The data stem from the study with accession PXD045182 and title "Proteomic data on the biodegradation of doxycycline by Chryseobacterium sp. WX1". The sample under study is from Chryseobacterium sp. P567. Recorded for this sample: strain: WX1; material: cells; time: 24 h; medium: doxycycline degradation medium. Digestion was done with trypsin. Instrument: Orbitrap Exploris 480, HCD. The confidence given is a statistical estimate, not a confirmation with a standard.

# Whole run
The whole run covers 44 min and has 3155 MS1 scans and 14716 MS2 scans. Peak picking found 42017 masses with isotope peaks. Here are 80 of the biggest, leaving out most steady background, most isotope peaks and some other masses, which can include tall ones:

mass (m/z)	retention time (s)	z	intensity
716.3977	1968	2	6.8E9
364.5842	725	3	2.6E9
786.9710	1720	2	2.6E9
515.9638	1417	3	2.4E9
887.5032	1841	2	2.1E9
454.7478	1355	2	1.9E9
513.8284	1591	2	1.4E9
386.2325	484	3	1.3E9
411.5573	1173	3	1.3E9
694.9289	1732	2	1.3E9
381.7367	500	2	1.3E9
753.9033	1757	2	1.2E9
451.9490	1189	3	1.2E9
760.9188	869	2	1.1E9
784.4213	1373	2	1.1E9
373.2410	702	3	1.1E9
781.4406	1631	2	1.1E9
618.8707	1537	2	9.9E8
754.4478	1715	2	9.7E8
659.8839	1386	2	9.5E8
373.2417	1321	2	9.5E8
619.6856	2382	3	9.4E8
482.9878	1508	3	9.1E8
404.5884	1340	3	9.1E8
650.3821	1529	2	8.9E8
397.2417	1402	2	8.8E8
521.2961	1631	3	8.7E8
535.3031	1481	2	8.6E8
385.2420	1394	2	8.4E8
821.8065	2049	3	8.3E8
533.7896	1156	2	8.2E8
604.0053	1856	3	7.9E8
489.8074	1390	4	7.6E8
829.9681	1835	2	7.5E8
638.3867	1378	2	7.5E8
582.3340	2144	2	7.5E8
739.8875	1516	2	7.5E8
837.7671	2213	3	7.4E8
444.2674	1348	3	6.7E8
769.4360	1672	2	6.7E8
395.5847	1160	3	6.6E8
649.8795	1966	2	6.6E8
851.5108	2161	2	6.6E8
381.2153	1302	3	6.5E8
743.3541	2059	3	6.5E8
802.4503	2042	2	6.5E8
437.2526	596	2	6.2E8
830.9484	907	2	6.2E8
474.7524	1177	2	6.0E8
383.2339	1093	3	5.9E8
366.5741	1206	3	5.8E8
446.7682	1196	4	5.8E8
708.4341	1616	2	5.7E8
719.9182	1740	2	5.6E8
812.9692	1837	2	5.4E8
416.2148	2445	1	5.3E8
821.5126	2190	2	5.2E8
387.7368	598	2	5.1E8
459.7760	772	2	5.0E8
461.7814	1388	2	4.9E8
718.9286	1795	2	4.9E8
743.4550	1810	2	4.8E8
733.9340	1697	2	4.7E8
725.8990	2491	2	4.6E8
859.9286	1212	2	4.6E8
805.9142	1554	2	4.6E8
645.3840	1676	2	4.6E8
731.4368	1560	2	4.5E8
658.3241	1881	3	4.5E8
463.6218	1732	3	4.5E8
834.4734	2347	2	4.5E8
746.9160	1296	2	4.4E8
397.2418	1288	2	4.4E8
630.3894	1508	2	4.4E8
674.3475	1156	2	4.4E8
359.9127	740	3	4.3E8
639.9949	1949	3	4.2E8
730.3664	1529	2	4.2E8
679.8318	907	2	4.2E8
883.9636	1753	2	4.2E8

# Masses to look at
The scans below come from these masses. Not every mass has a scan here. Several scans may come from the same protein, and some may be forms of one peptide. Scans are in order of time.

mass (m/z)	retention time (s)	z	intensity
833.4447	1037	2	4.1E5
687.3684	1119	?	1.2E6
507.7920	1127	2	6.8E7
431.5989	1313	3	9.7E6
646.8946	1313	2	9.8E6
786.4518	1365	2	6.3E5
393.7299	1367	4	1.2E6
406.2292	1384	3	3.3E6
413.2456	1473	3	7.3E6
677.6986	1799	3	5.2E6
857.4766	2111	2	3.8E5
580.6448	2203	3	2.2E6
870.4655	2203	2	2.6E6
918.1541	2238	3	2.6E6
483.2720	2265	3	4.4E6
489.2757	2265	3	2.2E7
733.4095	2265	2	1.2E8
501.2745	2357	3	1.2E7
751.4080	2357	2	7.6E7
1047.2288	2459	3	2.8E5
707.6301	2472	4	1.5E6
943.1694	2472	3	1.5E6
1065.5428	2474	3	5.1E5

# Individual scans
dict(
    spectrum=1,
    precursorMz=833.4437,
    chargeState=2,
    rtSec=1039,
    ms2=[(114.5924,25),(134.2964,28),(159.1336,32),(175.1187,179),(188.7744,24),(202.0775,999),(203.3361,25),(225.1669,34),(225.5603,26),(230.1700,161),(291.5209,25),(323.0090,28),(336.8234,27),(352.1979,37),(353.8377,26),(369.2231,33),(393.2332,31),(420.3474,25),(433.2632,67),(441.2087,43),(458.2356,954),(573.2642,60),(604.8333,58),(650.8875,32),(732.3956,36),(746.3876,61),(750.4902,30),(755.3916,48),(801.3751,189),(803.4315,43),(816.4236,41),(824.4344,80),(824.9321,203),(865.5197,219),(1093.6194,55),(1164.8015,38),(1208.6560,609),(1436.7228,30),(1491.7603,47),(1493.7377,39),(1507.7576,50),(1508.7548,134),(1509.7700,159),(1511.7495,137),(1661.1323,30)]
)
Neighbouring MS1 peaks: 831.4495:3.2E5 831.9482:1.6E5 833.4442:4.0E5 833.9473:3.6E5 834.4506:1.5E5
Call: (tmt)-YK(tmt)DVEDGPER, probability 98%
Source protein: Vgr family protein (EU348_20590, A0A411DSY7, Chryseobacterium indologenes)
Assignments: 175.1187 -> y1 | 230.1700 -> tag ion | 393.2332 -> b1 | 441.2087 -> y4-17 | 458.2356 -> y4 | 573.2642 -> y5 | 604.8333 -> b6^2 | 746.3876 -> b9^2 | 750.4902 -> b2 | 801.3751 -> y7 | 824.4344 -> precursor-18^2 | 824.9321 -> precursor-17^2 | 865.5197 -> b3 | 1093.6194 -> b5 | 1208.6560 -> b6 | 1491.7603 -> b9

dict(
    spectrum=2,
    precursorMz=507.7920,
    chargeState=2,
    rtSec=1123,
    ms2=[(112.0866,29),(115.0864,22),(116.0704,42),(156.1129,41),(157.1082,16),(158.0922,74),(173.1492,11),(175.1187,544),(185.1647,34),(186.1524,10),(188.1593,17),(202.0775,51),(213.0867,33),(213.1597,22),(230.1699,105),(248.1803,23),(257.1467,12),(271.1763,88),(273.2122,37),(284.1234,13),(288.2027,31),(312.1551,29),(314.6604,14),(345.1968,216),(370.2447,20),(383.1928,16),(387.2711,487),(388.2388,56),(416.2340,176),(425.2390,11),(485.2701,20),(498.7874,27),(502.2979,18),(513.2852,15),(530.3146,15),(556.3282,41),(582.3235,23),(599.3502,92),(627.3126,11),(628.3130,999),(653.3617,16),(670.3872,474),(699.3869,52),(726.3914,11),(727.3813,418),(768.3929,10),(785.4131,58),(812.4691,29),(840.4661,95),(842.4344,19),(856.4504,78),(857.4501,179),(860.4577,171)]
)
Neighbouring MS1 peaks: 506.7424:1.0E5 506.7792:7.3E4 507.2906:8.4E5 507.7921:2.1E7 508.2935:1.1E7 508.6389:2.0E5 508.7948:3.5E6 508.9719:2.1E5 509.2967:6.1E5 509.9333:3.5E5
Call: (tmt)-DAPDVIR, probability 99%
Source protein: Formimidoylglutamase (hutG, A0A411DI23, Chryseobacterium indologenes)
Assignments: 112.0866 -> immonium R-17 | 157.1082 -> y1-18 | 158.0922 -> y1-17 | 175.1187 -> y1 | 185.1647 -> int(VI-28) | 213.0867 -> int(PD) | 213.1597 -> int(VI) | 230.1699 -> tag ion | 271.1763 -> y2-17 | 284.1234 -> int(APD) | 288.2027 -> y2 | 312.1551 -> int(PDV) | 345.1968 -> b1 | 370.2447 -> y3-17 | 383.1928 -> int(APDV) | 387.2711 -> y3 | 388.2388 -> a2 | 416.2340 -> b2 | 425.2390 -> int(PDVI) | 485.2701 -> y4-17 | 498.7874 -> precursor-18^2 | 502.2979 -> y4 | 513.2852 -> b3 | 582.3235 -> y5-17 | 599.3502 -> y5 | 628.3130 -> b4 | 653.3617 -> y6-17 | 670.3872 -> y6 | 699.3869 -> a5 | 727.3813 -> b5 | 812.4691 -> a6 | 840.4661 -> b6

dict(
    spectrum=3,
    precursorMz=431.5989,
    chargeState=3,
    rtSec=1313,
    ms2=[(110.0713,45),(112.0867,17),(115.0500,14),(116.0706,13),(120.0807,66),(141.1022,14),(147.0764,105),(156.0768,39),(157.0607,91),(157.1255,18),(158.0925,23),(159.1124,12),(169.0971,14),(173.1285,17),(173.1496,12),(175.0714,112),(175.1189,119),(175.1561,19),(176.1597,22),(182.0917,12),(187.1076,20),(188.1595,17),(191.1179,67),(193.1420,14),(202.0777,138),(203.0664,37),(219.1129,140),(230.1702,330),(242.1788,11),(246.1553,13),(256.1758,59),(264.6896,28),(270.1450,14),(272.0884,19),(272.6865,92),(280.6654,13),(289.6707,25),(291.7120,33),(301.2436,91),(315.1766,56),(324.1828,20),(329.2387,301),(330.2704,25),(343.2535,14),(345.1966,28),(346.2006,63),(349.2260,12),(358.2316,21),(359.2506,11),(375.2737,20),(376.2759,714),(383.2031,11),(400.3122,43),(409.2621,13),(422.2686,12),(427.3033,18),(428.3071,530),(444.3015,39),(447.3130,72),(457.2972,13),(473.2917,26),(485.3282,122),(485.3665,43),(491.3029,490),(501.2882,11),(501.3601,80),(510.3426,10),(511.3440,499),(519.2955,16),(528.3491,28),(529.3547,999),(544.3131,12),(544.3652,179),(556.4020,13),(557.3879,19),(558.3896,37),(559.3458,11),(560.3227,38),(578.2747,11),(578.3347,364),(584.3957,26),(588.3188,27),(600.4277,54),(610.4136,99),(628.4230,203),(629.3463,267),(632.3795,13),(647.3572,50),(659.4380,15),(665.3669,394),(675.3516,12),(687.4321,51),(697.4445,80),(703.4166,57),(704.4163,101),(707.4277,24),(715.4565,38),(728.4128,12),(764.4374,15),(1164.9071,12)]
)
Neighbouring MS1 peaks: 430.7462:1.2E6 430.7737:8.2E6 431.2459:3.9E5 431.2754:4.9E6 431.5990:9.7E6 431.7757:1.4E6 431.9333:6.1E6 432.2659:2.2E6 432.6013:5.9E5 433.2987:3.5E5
Call: (tmt)-VVTVSSDK(tmt), probability 99%
Source protein: Acyl-CoA thioesterase (EU348_03790, A0A411DIX3, Chryseobacterium indologenes)
Assignments: 147.0764 -> int(SS-28) | 157.0607 -> int(SS-18) | 159.1124 -> int(VS-28) | 169.0971 -> int(VS-18) | 175.0714 -> int(SS) | 187.1076 -> int(VS) | 203.0664 -> int(SD) | 230.1702 -> tag ion | 246.1553 -> y2^2 | 280.6654 -> y3-18^2 | 289.6707 -> y3^2 | 301.2436 -> a1 | 324.1828 -> y4-18^2 | 329.2387 -> b1 | 359.2506 -> y1-17 | 376.2759 -> y1 | 400.3122 -> a2 | 428.3071 -> b2 | 473.2917 -> y2-18 | 491.3029 -> y2 | 501.3601 -> a3 | 511.3440 -> b3-18 | 529.3547 -> b3 | 560.3227 -> y3-18 | 578.3347 -> y3 | 600.4277 -> a4 | 610.4136 -> b4-18 | 628.4230 -> b4 | 647.3572 -> y4-18 | 665.3669 -> y4 | 697.4445 -> b5-18 | 715.4565 -> b5 | 764.4374 -> y5

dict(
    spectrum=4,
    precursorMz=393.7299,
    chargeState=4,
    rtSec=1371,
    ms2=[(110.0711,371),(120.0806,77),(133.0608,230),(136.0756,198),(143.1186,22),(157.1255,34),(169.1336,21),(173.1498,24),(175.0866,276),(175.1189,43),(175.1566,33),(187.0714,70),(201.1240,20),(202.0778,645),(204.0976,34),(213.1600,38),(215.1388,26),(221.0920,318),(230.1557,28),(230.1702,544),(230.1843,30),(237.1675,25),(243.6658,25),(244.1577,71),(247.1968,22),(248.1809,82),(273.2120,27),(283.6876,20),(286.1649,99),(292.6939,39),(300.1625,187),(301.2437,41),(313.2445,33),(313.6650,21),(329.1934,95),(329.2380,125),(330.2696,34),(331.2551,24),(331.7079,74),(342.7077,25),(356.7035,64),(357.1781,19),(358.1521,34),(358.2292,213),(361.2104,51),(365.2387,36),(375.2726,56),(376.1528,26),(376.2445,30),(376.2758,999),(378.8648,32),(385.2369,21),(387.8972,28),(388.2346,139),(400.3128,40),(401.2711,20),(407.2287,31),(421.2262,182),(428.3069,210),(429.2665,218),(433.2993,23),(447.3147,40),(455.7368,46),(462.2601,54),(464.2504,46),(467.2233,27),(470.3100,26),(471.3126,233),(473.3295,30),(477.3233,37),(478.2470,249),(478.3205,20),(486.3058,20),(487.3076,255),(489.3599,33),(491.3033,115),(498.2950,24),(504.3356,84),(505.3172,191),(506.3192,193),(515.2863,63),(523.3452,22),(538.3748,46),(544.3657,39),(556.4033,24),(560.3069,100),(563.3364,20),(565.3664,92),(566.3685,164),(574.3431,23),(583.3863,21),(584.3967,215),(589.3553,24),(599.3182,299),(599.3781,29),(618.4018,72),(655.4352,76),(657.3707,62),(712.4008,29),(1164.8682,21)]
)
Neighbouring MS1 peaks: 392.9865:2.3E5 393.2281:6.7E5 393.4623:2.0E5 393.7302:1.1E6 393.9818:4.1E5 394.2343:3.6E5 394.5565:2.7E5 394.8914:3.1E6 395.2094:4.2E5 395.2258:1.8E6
Call: (tmt)-MTHIENIQK(tmt), probability 99%
Source protein: DUF4241 domain-containing protein (EU348_05215, A0A411DJS7, Chryseobacterium indologenes)
Assignments: 110.0711 -> immonium H | 230.1702 -> tag ion | 244.1577 -> y2-17^2 | 300.1625 -> b3^2 | 356.7035 -> b4^2 | 357.1781 -> int(IEN) | 361.2104 -> b1 | 376.2758 -> y1 | 421.2262 -> b5^2 | 462.2601 -> b2 | 478.2470 -> b6^2 | 487.3076 -> y2-17 | 504.3356 -> y2 | 599.3182 -> b3 | 712.4008 -> b4

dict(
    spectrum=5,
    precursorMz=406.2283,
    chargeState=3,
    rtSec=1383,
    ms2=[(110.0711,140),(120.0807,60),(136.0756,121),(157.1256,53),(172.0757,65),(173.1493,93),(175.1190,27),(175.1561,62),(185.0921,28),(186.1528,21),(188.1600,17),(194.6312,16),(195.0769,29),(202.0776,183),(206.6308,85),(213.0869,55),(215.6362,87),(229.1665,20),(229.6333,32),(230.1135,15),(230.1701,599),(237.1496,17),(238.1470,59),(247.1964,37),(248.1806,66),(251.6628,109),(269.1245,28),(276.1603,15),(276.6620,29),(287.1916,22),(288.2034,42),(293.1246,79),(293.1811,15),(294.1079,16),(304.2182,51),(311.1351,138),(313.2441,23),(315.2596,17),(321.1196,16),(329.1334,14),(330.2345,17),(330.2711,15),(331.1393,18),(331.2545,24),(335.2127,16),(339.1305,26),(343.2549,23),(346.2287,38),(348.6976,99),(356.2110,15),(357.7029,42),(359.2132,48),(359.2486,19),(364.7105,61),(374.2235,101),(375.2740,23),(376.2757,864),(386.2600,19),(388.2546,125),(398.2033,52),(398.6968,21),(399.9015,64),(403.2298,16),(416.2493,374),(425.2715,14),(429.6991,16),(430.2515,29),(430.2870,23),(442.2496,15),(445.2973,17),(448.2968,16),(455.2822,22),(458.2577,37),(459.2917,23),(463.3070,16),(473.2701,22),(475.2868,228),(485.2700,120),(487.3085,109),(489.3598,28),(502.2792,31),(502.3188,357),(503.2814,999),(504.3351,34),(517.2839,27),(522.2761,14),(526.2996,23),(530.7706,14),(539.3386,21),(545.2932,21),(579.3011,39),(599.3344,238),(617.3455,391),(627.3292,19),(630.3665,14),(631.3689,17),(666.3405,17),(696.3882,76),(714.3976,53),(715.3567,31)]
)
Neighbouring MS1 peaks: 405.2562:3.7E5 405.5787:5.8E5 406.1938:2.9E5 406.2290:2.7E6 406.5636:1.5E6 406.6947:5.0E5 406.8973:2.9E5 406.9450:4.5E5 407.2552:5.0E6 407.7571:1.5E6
Call: (tmt)-WSPDGS(-h2o)K(tmt), probability 80% or other, probability 20%
Source protein: a variant or close relative of S9 family peptidase (EU348_07810, A0A411DLB3, Chryseobacterium indologenes), if the peptide is right
Assignments: 185.0921 -> int(SP) | 213.0869 -> int(PD) | 230.1701 -> tag ion | 251.6628 -> y3^2 | 339.1305 -> int(PDGS(-h2o)) | 348.6976 -> y5-18^2 | 357.7029 -> y5^2 | 359.2486 -> y1-17 | 376.2757 -> y1 | 388.2546 -> a1 | 416.2493 -> b1 | 445.2973 -> y2 | 475.2868 -> a2 | 485.2700 -> b2-18 | 502.3188 -> y3 | 503.2814 -> b2 | 599.3344 -> y4-18 | 617.3455 -> y4 | 696.3882 -> y5-18 | 714.3976 -> y5 | 715.3567 -> b4

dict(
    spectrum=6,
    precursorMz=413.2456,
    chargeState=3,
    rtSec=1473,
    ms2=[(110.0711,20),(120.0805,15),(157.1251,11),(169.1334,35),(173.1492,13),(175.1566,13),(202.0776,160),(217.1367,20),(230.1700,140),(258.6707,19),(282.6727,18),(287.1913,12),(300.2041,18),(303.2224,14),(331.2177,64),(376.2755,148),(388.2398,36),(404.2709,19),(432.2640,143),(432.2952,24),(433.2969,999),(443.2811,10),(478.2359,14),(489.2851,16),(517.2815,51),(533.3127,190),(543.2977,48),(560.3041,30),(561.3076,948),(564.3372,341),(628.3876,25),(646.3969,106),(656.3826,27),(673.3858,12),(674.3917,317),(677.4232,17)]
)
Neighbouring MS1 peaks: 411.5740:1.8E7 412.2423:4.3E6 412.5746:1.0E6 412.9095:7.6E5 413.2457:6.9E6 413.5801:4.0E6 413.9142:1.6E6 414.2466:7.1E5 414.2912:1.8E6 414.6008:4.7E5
Call: (tmt)-TTELMGK(tmt), probability 99%
Source protein: a variant or close relative of Glutathione peroxidase (EG352_04020, A0A2P1DVY3, Chryseobacterium indologenes)
Assignments: 230.1700 -> tag ion | 282.6727 -> y3^2 | 303.2224 -> a1 | 331.2177 -> b1 | 376.2755 -> y1 | 404.2709 -> a2 | 432.2640 -> b2 | 433.2969 -> y2 | 533.3127 -> a3 | 543.2977 -> b3-18 | 561.3076 -> b3 | 564.3372 -> y3 | 646.3969 -> a4 | 656.3826 -> b4-18 | 674.3917 -> b4 | 677.4232 -> y4

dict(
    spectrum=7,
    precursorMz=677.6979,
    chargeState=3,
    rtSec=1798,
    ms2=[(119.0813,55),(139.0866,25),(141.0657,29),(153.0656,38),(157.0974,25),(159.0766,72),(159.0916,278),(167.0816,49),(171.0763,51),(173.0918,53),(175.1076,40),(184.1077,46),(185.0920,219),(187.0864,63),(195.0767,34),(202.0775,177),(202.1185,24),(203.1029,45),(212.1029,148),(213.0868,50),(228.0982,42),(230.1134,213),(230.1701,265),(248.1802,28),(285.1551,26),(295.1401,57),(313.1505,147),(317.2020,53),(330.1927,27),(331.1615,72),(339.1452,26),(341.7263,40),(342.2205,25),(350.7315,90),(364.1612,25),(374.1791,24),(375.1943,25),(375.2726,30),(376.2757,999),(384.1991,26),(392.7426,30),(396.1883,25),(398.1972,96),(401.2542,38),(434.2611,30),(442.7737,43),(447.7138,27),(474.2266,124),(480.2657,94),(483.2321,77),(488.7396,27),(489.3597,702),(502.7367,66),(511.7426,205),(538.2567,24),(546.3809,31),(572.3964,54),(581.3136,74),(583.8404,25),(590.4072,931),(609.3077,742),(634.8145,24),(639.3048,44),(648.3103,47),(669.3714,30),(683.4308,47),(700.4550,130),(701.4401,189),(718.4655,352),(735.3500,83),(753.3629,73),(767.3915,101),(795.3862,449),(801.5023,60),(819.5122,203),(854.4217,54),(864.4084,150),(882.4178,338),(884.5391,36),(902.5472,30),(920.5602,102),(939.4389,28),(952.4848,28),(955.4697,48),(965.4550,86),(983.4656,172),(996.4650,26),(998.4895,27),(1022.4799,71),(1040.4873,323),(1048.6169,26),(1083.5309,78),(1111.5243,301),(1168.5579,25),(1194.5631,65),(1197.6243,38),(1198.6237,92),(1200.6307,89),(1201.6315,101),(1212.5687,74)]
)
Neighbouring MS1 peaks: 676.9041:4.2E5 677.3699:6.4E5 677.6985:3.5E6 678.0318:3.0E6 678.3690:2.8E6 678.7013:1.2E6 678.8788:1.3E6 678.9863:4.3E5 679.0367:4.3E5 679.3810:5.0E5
Call: (tmt)-SYEWSTGATTQTIK(tmt), probability 99%
Source protein: Gliding motility-associated C-terminal domain-containing protein (EU348_14930, A0A411DPU5, Chryseobacterium indologenes)
Assignments: 141.0657 -> int(TG-18) | 159.0766 -> int(TG) | 159.0916 -> immonium W | 173.0918 -> int(AT) | 175.1076 -> int(TT-28) | 185.0920 -> int(TT-18) | 202.1185 -> int(TQ-28) | 203.1029 -> int(TT) | 212.1029 -> int(TQ-18) | 230.1134 -> int(TQ) | 230.1701 -> tag ion | 313.1505 -> int(TTQ-18) | 317.2020 -> b1 | 331.1615 -> int(TTQ) | 350.7315 -> y4-18^2 | 376.2757 -> y1 | 401.2542 -> y5-18^2 | 480.2657 -> b2 | 489.3597 -> y2 | 572.3964 -> y3-18 | 581.3136 -> a3 | 590.4072 -> y3 | 609.3077 -> b3 | 700.4550 -> y4-18 | 701.4401 -> y4-17 | 718.4655 -> y4 | 767.3915 -> a4 | 795.3862 -> b4 | 801.5023 -> y5-18 | 819.5122 -> y5 | 854.4217 -> a5 | 864.4084 -> b5-18 | 882.4178 -> b5 | 902.5472 -> y6-18 | 920.5602 -> y6 | 955.4697 -> a6 | 965.4550 -> b6-18 | 983.4656 -> b6 | 1022.4799 -> b7-18 | 1040.4873 -> b7 | 1048.6169 -> y8 | 1083.5309 -> a8 | 1111.5243 -> b8 | 1194.5631 -> b9-18 | 1212.5687 -> b9

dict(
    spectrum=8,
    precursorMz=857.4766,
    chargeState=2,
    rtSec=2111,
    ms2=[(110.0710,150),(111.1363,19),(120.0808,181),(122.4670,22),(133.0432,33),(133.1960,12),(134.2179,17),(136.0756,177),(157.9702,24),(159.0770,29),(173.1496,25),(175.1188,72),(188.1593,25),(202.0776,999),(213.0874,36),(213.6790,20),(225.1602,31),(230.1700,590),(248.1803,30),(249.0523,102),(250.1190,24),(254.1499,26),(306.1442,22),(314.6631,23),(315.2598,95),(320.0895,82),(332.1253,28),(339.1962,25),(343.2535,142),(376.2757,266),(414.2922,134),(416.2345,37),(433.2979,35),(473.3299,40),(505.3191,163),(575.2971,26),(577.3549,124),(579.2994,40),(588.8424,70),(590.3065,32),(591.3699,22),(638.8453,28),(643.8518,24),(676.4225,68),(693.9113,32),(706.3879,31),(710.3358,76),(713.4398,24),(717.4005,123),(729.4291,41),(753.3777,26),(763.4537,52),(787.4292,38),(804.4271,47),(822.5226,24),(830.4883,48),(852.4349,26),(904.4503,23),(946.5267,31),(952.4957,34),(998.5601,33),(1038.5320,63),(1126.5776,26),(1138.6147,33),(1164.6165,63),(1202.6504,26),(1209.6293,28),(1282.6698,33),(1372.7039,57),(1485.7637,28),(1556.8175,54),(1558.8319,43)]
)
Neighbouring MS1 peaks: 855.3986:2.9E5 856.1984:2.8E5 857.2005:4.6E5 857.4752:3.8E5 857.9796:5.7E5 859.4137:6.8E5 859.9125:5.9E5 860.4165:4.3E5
Call: (tmt)-IAYVSFSPDEK(tmt), probability 99%
Source protein: S9 family peptidase (EU348_21520, A0A411DTD5, Chryseobacterium indologenes)
Assignments: 120.0808 -> immonium F | 136.0756 -> immonium Y | 230.1700 -> tag ion | 315.2598 -> a1 | 343.2535 -> b1 | 376.2757 -> y1 | 414.2922 -> b2 | 505.3191 -> y2 | 577.3549 -> b3 | 676.4225 -> b4 | 717.4005 -> y4 | 763.4537 -> b5 | 804.4271 -> y5 | 1038.5320 -> y7 | 1209.6293 -> b9

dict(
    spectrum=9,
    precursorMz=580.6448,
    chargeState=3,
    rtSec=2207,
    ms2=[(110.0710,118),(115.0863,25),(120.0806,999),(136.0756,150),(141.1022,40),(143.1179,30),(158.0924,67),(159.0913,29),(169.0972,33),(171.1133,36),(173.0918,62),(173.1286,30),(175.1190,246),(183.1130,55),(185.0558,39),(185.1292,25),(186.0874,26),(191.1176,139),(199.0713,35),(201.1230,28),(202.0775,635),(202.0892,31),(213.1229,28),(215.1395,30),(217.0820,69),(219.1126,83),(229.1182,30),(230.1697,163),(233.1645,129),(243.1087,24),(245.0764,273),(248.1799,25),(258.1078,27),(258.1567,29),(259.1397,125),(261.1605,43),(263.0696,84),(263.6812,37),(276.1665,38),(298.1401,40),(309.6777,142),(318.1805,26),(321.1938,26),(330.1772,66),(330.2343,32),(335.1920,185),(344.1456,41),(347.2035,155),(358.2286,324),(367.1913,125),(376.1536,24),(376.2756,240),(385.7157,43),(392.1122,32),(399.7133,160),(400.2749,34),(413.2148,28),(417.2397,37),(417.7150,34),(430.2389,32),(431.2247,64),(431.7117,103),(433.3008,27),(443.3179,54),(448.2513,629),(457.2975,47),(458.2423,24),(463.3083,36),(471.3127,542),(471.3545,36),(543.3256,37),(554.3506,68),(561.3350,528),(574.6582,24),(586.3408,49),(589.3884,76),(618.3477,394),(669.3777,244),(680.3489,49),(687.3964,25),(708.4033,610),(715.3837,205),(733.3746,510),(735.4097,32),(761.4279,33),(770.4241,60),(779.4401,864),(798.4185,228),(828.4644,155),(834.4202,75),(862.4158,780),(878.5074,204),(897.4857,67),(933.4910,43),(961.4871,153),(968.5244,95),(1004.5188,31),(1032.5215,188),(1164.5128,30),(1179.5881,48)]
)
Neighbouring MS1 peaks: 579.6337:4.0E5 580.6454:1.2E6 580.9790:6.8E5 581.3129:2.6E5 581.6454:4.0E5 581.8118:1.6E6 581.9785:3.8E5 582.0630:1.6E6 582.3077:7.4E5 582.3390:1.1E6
Call: (tmt)-QLM(ox)DEVAFITATR, probability 99%
Source protein: Acyl-CoA thioesterase (EU348_03790, A0A411DIX3, Chryseobacterium indologenes)
Assignments: 120.0806 -> immonium F | 143.1179 -> int(VA-28) | 158.0924 -> y1-17 | 171.1133 -> int(VA) | 173.0918 -> int(TA) | 175.1190 -> y1 | 191.1176 -> int(AF-28) | 201.1230 -> int(EV-28) | 215.1395 -> int(IT) | 217.0820 -> int(DE-28) | 219.1126 -> int(AF) | 229.1182 -> int(EV) | 230.1697 -> tag ion | 233.1645 -> int(FI-28) | 245.0764 -> int(DE) | 258.1567 -> y2-18 | 259.1397 -> y2-17 | 261.1605 -> int(FI) | 263.0696 -> int(M(ox)D) | 276.1665 -> y2 | 318.1805 -> int(VAF) | 330.1772 -> y3-17 | 330.2343 -> a1 | 344.1456 -> int(DEV) | 347.2035 -> y3 | 358.2286 -> b1 | 376.1536 -> int(LM(ox)D) | 392.1122 -> int(M(ox)DE) | 430.2389 -> y4-18 | 431.2247 -> y4-17 | 443.3179 -> a2 | 448.2513 -> y4 | 471.3127 -> b2 | 543.3256 -> y5-18 | 554.3506 -> b3-64 | 561.3350 -> y5 | 618.3477 -> b3 | 669.3777 -> b4-64 | 708.4033 -> y6 | 733.3746 -> b4 | 761.4279 -> y7-18 | 779.4401 -> y7 | 798.4185 -> b5-64 | 834.4202 -> a5 | 862.4158 -> b5 | 878.5074 -> y8 | 897.4857 -> b6-64 | 933.4910 -> a6 | 961.4871 -> b6 | 968.5244 -> b7-64 | 1032.5215 -> b7 | 1179.5881 -> b8

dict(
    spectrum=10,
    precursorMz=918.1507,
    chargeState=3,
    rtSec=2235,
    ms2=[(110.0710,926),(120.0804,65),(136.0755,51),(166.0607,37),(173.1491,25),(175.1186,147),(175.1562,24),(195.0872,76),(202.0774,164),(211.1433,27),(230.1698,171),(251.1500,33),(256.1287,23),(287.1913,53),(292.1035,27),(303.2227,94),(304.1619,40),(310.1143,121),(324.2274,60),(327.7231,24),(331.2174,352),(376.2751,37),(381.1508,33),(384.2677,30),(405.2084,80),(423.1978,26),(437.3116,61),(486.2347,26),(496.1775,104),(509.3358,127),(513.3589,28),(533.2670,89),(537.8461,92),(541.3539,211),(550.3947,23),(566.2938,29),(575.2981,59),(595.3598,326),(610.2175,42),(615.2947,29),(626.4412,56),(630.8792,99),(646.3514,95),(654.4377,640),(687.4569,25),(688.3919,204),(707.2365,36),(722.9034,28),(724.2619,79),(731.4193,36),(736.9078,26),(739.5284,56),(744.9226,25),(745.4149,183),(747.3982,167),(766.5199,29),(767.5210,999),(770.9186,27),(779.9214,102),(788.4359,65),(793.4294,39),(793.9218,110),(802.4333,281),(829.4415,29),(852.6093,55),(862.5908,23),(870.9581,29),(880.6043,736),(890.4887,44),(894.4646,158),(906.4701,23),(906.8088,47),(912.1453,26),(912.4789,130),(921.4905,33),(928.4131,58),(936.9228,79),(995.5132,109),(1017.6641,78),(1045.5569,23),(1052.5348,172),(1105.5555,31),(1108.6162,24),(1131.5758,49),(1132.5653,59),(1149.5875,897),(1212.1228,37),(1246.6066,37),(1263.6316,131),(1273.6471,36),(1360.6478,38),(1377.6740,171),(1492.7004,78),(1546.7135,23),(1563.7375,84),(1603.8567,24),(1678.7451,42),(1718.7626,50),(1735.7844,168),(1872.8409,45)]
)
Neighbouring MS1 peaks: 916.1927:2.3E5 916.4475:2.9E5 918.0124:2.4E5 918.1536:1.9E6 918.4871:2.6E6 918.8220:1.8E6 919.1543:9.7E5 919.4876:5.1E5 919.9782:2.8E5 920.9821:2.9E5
Call: (tmt)-TPLLLIHGDADNNPGTFTLQTER, probability 99%
Source protein: S9 family peptidase (EU348_21520, A0A411DTD5, Chryseobacterium indologenes)
Assignments: 110.0710 -> immonium H | 120.0804 -> immonium F | 175.1186 -> y1 | 195.0872 -> int(HG) | 211.1433 -> int(PL) | 230.1698 -> tag ion | 251.1500 -> int(IH) | 256.1287 -> int(PGT) | 303.2227 -> a1 | 304.1619 -> y2 | 310.1143 -> int(HGD) | 324.2274 -> int(PLL) | 331.2174 -> b1 | 381.1508 -> int(HGDA) | 405.2084 -> y3 | 423.1978 -> int(IHGD) | 437.3116 -> int(PLLL) | 509.3358 -> b7^2 | 513.3589 -> a3 | 533.2670 -> y4 | 537.8461 -> b8^2 | 541.3539 -> b3 | 550.3947 -> int(PLLLI) | 566.2938 -> y10-18^2 | 575.2981 -> y10^2 | 595.3598 -> b9^2 | 626.4412 -> a4 | 630.8792 -> b10^2 | 646.3514 -> y5 | 654.4377 -> b4 | 687.4569 -> int(PLLLIH) | 688.3919 -> b11^2 | 739.5284 -> a5 | 745.4149 -> b12^2 | 747.3982 -> y6 | 767.5210 -> b5 | 793.4294 -> b13-18^2 | 793.9218 -> b13-17^2 | 802.4333 -> b13^2 | 852.6093 -> a6 | 862.5908 -> b6-18 | 870.9581 -> b15-17^2 | 880.6043 -> b6 | 894.4646 -> y7 | 912.1453 -> precursor-18^3 | 912.4789 -> precursor-17^3 | 921.4905 -> b16-17^2 | 928.4131 -> y17-17^2 | 936.9228 -> y17^2 | 995.5132 -> y8 | 1017.6641 -> b7 | 1052.5348 -> y9 | 1131.5758 -> y10-18 | 1132.5653 -> y10-17 | 1149.5875 -> y10 | 1246.6066 -> y11-17 | 1263.6316 -> y11 | 1360.6478 -> y12-17 | 1377.6740 -> y12 | 1492.7004 -> y13 | 1546.7135 -> y14-17 | 1563.7375 -> y14 | 1603.8567 -> b13 | 1718.7626 -> y16-17 | 1735.7844 -> y16 | 1872.8409 -> y17

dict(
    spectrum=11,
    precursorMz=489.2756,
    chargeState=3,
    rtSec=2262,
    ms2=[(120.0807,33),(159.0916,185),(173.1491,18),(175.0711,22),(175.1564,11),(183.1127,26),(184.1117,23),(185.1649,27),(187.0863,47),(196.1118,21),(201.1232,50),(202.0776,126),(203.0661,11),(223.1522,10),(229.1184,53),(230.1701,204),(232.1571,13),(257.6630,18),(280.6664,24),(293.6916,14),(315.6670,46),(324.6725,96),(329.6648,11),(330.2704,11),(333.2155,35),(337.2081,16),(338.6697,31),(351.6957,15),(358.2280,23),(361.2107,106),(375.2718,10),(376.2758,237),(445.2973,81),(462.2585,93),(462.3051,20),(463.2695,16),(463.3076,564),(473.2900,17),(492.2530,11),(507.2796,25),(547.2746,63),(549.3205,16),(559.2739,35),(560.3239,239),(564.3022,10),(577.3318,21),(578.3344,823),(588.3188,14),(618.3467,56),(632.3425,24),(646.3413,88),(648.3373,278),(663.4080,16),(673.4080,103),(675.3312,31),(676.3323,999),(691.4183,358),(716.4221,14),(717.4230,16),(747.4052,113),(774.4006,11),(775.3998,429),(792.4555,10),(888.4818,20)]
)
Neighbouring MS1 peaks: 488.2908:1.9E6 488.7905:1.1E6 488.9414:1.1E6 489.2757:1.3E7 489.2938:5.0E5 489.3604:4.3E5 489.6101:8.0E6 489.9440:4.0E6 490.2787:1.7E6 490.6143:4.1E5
Call: (tmt)-MEWVLDSK(tmt), probability 99%
Source protein: a variant or close relative of S9 family peptidase (EU348_07810, A0A411DLB3, Chryseobacterium indologenes)
Assignments: 159.0916 -> immonium W | 175.0711 -> int(DS-28) | 201.1232 -> int(LD-28) | 203.0661 -> int(DS) | 223.1522 -> y2-18^2 | 229.1184 -> int(LD) | 230.1701 -> tag ion | 232.1571 -> y2^2 | 280.6664 -> y3-18^2 | 333.2155 -> a1 | 337.2081 -> y4-18^2 | 361.2107 -> b1 | 376.2758 -> y1 | 445.2973 -> y2-18 | 462.2585 -> a2 | 463.3076 -> y2 | 560.3239 -> y3-18 | 578.3344 -> y3 | 648.3373 -> a3 | 673.4080 -> y4-18 | 676.3323 -> b3 | 691.4183 -> y4 | 747.4052 -> a4 | 775.3998 -> b4 | 888.4818 -> b5

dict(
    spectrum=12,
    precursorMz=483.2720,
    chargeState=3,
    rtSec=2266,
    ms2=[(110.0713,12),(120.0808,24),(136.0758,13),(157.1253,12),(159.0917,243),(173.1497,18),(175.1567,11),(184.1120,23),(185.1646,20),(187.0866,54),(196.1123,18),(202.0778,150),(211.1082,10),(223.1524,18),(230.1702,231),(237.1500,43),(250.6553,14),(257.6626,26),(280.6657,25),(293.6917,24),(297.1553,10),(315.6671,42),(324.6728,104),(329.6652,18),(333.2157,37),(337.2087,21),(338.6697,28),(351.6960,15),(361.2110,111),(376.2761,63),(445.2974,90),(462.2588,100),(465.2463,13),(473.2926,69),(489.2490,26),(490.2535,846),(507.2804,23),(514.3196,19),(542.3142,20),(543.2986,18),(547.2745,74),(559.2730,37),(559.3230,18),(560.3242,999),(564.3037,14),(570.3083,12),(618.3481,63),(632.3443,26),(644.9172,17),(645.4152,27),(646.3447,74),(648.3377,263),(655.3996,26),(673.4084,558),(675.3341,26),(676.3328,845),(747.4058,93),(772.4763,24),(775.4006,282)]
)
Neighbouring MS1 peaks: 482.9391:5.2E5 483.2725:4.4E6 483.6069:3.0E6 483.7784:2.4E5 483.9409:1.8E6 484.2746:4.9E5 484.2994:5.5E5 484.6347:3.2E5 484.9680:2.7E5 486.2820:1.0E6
Relative to scan 11, this peptide measures about 18.01 Da lighter. The peaks in common include scan 11's b1, b3, b4 and y1. Moved by the same mass, divided by the ion's charge: scan 11's y2 to 445.2974, y2^2 to 223.1524, y3 to 560.3242, y4 to 673.4084.
Call: (tmt)-MEWVLDS(-h2o)K(tmt), probability 85% or other, probability 15%
Source protein: a variant or close relative of S9 family peptidase (EU348_07810, A0A411DLB3, Chryseobacterium indologenes)
Assignments: 159.0917 -> immonium W | 223.1524 -> y2^2 | 230.1702 -> tag ion | 280.6657 -> y3^2 | 333.2157 -> a1 | 337.2087 -> y4^2 | 361.2110 -> b1 | 376.2761 -> y1 | 445.2974 -> y2 | 462.2588 -> a2 | 490.2535 -> b2 | 542.3142 -> y3-18 | 543.2986 -> y3-17 | 560.3242 -> y3 | 648.3377 -> a3 | 655.3996 -> y4-18 | 673.4084 -> y4 | 676.3328 -> b3 | 747.4058 -> a4 | 772.4763 -> y5 | 775.4006 -> b4

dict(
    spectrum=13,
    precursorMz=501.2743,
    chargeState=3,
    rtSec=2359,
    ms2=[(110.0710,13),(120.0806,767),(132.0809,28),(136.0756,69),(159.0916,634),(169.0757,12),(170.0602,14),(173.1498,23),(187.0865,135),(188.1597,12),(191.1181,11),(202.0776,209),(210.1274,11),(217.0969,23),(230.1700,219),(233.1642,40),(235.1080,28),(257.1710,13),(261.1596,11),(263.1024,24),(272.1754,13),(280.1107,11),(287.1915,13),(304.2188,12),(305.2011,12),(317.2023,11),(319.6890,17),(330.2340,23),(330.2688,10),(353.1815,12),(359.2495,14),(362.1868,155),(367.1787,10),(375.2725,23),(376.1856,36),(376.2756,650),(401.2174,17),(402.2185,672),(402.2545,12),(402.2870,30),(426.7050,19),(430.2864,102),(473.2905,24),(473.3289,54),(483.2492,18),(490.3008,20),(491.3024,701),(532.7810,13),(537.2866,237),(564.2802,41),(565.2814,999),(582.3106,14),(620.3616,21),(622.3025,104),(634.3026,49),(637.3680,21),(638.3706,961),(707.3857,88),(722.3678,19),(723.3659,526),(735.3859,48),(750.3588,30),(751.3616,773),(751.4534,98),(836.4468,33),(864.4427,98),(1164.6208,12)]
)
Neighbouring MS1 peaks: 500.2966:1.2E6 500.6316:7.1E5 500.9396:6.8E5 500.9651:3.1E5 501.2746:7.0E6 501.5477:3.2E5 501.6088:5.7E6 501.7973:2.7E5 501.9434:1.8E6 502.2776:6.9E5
Call: (tmt)-GDYWIFDK(tmt), probability 99%
Source protein: S9 family peptidase (EU348_07810, A0A411DLB3, Chryseobacterium indologenes)
Assignments: 120.0806 -> immonium F | 136.0756 -> immonium Y | 159.0916 -> immonium W | 230.1700 -> tag ion | 233.1642 -> int(IF-28) | 235.1080 -> int(FD-28) | 261.1596 -> int(IF) | 263.1024 -> int(FD) | 287.1915 -> b1 | 319.6890 -> y3^2 | 359.2495 -> y1-17 | 376.1856 -> int(IFD) | 376.2756 -> y1 | 402.2185 -> b2 | 473.2905 -> y2-18 | 491.3024 -> y2 | 537.2866 -> a3 | 565.2814 -> b3 | 620.3616 -> y3-18 | 638.3706 -> y3 | 723.3659 -> a4 | 751.3616 -> b4 | 751.4534 -> y4 | 836.4468 -> a5 | 864.4427 -> b5

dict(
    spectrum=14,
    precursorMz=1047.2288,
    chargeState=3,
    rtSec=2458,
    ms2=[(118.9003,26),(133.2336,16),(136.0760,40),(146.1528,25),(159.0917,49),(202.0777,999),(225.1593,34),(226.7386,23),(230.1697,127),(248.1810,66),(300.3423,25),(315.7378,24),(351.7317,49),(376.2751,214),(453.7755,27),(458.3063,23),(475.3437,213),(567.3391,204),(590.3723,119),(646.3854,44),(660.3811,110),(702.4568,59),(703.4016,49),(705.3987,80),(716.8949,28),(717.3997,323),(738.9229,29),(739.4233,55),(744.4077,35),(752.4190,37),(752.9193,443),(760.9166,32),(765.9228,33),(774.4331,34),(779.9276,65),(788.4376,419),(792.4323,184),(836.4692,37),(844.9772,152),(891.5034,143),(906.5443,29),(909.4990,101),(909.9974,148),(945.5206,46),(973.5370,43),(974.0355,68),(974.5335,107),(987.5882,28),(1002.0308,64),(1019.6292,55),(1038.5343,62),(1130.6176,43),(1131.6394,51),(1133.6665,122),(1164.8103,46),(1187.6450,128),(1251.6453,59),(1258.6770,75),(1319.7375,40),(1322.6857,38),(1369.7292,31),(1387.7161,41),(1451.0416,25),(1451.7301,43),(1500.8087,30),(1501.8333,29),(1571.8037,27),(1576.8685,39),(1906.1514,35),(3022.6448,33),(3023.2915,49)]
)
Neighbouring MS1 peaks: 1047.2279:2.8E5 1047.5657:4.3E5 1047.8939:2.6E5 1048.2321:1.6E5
Call: (tmt)-K(tmt)DFGLNWNAALEAGGVM(ox)VSDDVK(tmt), probability 99%
Source protein: Polyisoprenoid-binding protein (EU348_13905, A0A411DPE3, Chryseobacterium indologenes)
Assignments: 159.0917 -> immonium W | 230.1697 -> tag ion | 351.7317 -> b2^2 | 376.2751 -> y1 | 453.7755 -> b4^2 | 475.3437 -> y2 | 567.3391 -> b6^2 | 590.3723 -> y3 | 660.3811 -> b7^2 | 702.4568 -> b2 | 705.3987 -> y4 | 717.3997 -> b8^2 | 744.4077 -> b9-17^2 | 752.9193 -> b9^2 | 779.9276 -> b10-17^2 | 788.4376 -> b10^2 | 792.4323 -> y5 | 836.4692 -> b11-17^2 | 844.9772 -> b11^2 | 891.5034 -> y6 | 906.5443 -> b4 | 909.4990 -> b12^2 | 909.9974 -> b12^2 iso1 | 973.5370 -> b14^2 | 974.0355 -> b14^2 iso1 | 974.5335 -> y7-64 | 1002.0308 -> b15^2 | 1019.6292 -> b5 | 1038.5343 -> y7 | 1133.6665 -> b6 | 1187.6450 -> y10-64 | 1251.6453 -> y10 | 1258.6770 -> y11-64 | 1319.7375 -> b7 | 1322.6857 -> y11 | 1451.7301 -> y12 | 1500.8087 -> y13-64

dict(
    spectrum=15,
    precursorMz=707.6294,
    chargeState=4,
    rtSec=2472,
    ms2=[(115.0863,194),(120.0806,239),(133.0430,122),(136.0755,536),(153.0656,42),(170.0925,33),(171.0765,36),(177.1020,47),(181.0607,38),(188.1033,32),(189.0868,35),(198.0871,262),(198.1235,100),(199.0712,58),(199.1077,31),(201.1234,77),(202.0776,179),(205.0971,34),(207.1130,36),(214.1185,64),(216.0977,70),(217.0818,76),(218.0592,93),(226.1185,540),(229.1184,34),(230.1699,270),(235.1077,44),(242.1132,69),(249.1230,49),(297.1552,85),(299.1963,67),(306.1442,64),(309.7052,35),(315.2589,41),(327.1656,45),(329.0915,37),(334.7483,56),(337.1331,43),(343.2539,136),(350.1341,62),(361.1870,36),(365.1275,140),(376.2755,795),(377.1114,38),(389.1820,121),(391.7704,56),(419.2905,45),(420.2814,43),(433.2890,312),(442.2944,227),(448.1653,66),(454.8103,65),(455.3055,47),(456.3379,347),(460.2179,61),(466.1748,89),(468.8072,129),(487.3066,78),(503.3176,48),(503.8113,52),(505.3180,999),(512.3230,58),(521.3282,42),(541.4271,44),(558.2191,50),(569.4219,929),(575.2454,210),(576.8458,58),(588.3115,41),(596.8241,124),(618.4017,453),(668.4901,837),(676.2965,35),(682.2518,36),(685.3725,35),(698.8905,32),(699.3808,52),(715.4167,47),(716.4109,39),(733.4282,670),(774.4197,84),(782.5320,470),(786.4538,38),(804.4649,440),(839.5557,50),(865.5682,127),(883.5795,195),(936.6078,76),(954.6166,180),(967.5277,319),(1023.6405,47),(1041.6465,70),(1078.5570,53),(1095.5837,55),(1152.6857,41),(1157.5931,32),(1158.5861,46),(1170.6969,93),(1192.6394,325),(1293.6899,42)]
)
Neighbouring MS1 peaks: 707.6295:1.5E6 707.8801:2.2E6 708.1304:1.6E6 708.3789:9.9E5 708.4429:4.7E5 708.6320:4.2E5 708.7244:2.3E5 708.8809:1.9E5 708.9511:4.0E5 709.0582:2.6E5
Call: (tmt)-ILIVNTASEC(cam)GFTPQYADLEK(tmt), probability 99%
Source protein: Glutathione peroxidase (EG352_04020, A0A2P1DVY3, Chryseobacterium indologenes)
Assignments: 120.0806 -> immonium F | 133.0430 -> immonium C(cam) | 136.0755 -> immonium Y | 177.1020 -> int(GF-28) | 188.1033 -> int(NT-28) | 189.0868 -> int(SE-28) | 198.0871 -> int(NT-18) | 198.1235 -> int(PQ-28) | 199.0712 -> int(SE-18) | 199.1077 -> int(TP) | 201.1234 -> int(DL-28) | 205.0971 -> int(GF) | 207.1130 -> int(YA-28) | 214.1185 -> int(VN) | 216.0977 -> int(NT) | 217.0818 -> int(SE) | 218.0592 -> int(C(cam)G) | 226.1185 -> int(PQ) | 229.1184 -> int(DL) | 230.1699 -> tag ion | 235.1077 -> int(YA) | 249.1230 -> int(FT) | 306.1442 -> int(GFT) | 309.7052 -> y3^2 | 315.2589 -> a1 | 327.1656 -> int(TPQ) | 343.2539 -> b1 | 350.1341 -> int(YAD) | 365.1275 -> int(C(cam)GF) | 376.2755 -> y1 | 377.1114 -> int(SEC(cam)) | 389.1820 -> int(PQY) | 456.3379 -> b2 | 460.2179 -> int(PQYA) | 466.1748 -> int(C(cam)GFT) | 487.3066 -> y2-18 | 505.3180 -> y2 | 541.4271 -> a3 | 569.4219 -> b3 | 575.2454 -> int(PQYAD) | 588.3115 -> y8-17^2 | 596.8241 -> y8^2 | 618.4017 -> y3 | 668.4901 -> b4 | 715.4167 -> y4-18 | 733.4282 -> y4 | 782.5320 -> b5 | 786.4538 -> y5-18 | 804.4649 -> y5 | 865.5682 -> b6-18 | 883.5795 -> b6 | 936.6078 -> b7-18 | 954.6166 -> b7 | 967.5277 -> y6 | 1023.6405 -> b8-18 | 1041.6465 -> b8 | 1078.5570 -> y7-17 | 1095.5837 -> y7 | 1152.6857 -> b9-18 | 1170.6969 -> b9 | 1192.6394 -> y8 | 1293.6899 -> y9

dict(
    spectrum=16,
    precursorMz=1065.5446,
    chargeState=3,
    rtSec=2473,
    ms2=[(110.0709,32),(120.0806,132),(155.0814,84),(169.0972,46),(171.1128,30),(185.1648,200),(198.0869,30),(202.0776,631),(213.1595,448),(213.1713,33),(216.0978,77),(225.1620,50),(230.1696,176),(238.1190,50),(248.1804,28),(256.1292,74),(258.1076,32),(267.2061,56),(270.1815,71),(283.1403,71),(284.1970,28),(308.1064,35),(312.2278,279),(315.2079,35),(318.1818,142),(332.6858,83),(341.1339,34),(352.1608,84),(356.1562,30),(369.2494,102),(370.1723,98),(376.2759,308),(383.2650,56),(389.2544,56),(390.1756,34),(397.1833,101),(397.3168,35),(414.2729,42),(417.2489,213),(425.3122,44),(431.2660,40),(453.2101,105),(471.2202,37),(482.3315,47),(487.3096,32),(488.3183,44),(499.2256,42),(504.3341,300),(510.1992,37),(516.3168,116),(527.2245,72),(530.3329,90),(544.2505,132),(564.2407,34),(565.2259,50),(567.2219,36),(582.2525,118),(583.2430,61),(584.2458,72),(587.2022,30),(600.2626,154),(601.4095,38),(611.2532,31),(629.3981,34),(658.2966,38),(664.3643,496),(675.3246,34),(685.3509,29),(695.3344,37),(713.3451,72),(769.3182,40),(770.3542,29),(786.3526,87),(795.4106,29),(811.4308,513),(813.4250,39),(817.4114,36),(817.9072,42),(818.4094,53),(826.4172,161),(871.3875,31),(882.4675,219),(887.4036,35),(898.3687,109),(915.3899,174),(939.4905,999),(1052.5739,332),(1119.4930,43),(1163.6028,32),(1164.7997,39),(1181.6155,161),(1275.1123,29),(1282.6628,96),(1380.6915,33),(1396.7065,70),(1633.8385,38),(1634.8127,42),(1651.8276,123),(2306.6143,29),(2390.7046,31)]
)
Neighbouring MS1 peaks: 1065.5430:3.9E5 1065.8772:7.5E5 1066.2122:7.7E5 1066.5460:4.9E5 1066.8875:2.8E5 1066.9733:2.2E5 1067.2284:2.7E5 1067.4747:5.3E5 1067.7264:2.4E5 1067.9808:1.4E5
Call: LVIVGFPANNFGGQEPGTNTEIGAFC(cam)QK(tmt), probability 98%
Source protein: Glutathione peroxidase (EG352_04020, A0A2P1DVY3, Chryseobacterium indologenes)
Assignments: 120.0806 -> immonium F | 155.0814 -> int(PG) | 169.0972 -> int(PA) | 171.1128 -> int(IG) | 185.1648 -> a2 | 198.0869 -> int(TN-18) | 213.1595 -> b2 | 216.0978 -> int(TN) | 230.1696 -> tag ion | 238.1190 -> int(PGT-18) | 256.1292 -> int(PGT) | 258.1076 -> int(QE) | 270.1815 -> int(IVG) | 283.1403 -> int(PAN) | 308.1064 -> int(FC(cam)) | 312.2278 -> int(VIV) | 332.6858 -> y3^2 | 369.2494 -> int(VIVG) | 370.1723 -> int(PGTN) | 376.2759 -> y1 | 390.1756 -> int(FGGQ) | 397.1833 -> int(PANN) | 397.3168 -> a4 | 417.2489 -> int(IVGF) | 425.3122 -> b4 | 471.2202 -> int(PGTNT) | 482.3315 -> b5 | 487.3096 -> y2-17 | 504.3341 -> y2 | 544.2505 -> int(PANNF) | 600.2626 -> int(PGTNTE) | 601.4095 -> a6 | 629.3981 -> b6 | 664.3643 -> y3 | 811.4308 -> y4 | 817.4114 -> y13-18^2 | 817.9072 -> y13-17^2 | 818.4094 -> y13-17^2 iso1 | 826.4172 -> y13^2 | 882.4675 -> y5 | 939.4905 -> y6 | 1052.5739 -> y7 | 1163.6028 -> y8-18 | 1181.6155 -> y8 | 1282.6628 -> y9 | 1396.7065 -> y10 | 1634.8127 -> y13-17 | 1651.8276 -> y13

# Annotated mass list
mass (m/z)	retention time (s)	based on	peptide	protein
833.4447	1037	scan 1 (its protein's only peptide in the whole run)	(tmt)-YK(tmt)DVEDGPER	Vgr family protein (A0A411DSY7) (rests on one peptide)
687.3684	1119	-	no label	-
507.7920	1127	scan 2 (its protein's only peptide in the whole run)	(tmt)-DAPDVIR	hutG (rests on one peptide)
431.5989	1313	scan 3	(tmt)-VVTVSSDK(tmt)	Acyl-CoA thioesterase (A0A411DIX3)
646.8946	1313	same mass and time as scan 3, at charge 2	(tmt)-VVTVSSDK(tmt)	Acyl-CoA thioesterase (A0A411DIX3)
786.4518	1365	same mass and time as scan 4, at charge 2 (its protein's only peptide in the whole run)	(tmt)-MTHIENIQK(tmt)	DUF4241 domain-containing protein (A0A411DJS7) (rests on one peptide)
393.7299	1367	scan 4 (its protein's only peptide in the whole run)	(tmt)-MTHIENIQK(tmt)	DUF4241 domain-containing protein (A0A411DJS7) (rests on one peptide)
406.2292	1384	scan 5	(tmt)-WSPDGS(-h2o)K(tmt) (uncertain)	a variant or close relative of S9 family peptidase (A0A411DLB3), if the peptide is right
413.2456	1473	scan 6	(tmt)-TTELMGK(tmt)	a variant or close relative of Glutathione peroxidase (A0A2P1DVY3)
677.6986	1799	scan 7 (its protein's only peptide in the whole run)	(tmt)-SYEWSTGATTQTIK(tmt)	Gliding motility-associated C-terminal domain-containing protein (A0A411DPU5) (rests on one peptide)
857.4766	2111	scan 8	(tmt)-IAYVSFSPDEK(tmt)	S9 family peptidase (A0A411DTD5)
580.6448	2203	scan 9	(tmt)-QLM(ox)DEVAFITATR	Acyl-CoA thioesterase (A0A411DIX3)
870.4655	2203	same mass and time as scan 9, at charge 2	(tmt)-QLM(ox)DEVAFITATR	Acyl-CoA thioesterase (A0A411DIX3)
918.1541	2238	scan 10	(tmt)-TPLLLIHGDADNNPGTFTLQTER	S9 family peptidase (A0A411DTD5)
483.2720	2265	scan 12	(tmt)-MEWVLDS(-h2o)K(tmt)	a variant or close relative of S9 family peptidase (A0A411DLB3)
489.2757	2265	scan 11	(tmt)-MEWVLDSK(tmt)	a variant or close relative of S9 family peptidase (A0A411DLB3)
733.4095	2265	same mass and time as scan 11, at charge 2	(tmt)-MEWVLDSK(tmt)	a variant or close relative of S9 family peptidase (A0A411DLB3)
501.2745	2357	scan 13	(tmt)-GDYWIFDK(tmt)	S9 family peptidase (A0A411DLB3)
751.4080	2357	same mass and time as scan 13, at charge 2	(tmt)-GDYWIFDK(tmt)	S9 family peptidase (A0A411DLB3)
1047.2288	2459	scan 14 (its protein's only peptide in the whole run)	(tmt)-K(tmt)DFGLNWNAALEAGGVM(ox)VSDDVK(tmt)	Polyisoprenoid-binding protein (A0A411DPE3) (rests on one peptide)
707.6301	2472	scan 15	(tmt)-ILIVNTASEC(cam)GFTPQYADLEK(tmt)	Glutathione peroxidase (A0A2P1DVY3)
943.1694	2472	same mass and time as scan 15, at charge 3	(tmt)-ILIVNTASEC(cam)GFTPQYADLEK(tmt)	Glutathione peroxidase (A0A2P1DVY3)
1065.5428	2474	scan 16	LVIVGFPANNFGGQEPGTNTEIGAFC(cam)QK(tmt)	Glutathione peroxidase (A0A2P1DVY3)

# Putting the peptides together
- Scans 3 and 9: 2 peptides of Acyl-CoA thioesterase (EU348_03790, A0A411DIX3, Chryseobacterium indologenes). These scans cover residues 36-48 and 54-61 of its 127 residues.
- Scans 6, 15 and 16: 3 peptides of Glutathione peroxidase (EG352_04020, A0A2P1DVY3, Chryseobacterium indologenes) or of its close relatives.
- Scans 8 and 10: 2 peptides of S9 family peptidase (EU348_21520, A0A411DTD5, Chryseobacterium indologenes). These scans cover residues 116-126 and 731-753 of its 800 residues.
- Scans 11, 12 and 13: 2 peptides of S9 family peptidase (EU348_07810, A0A411DLB3, Chryseobacterium indologenes) or of its close relatives. Scan 5 may belong here too.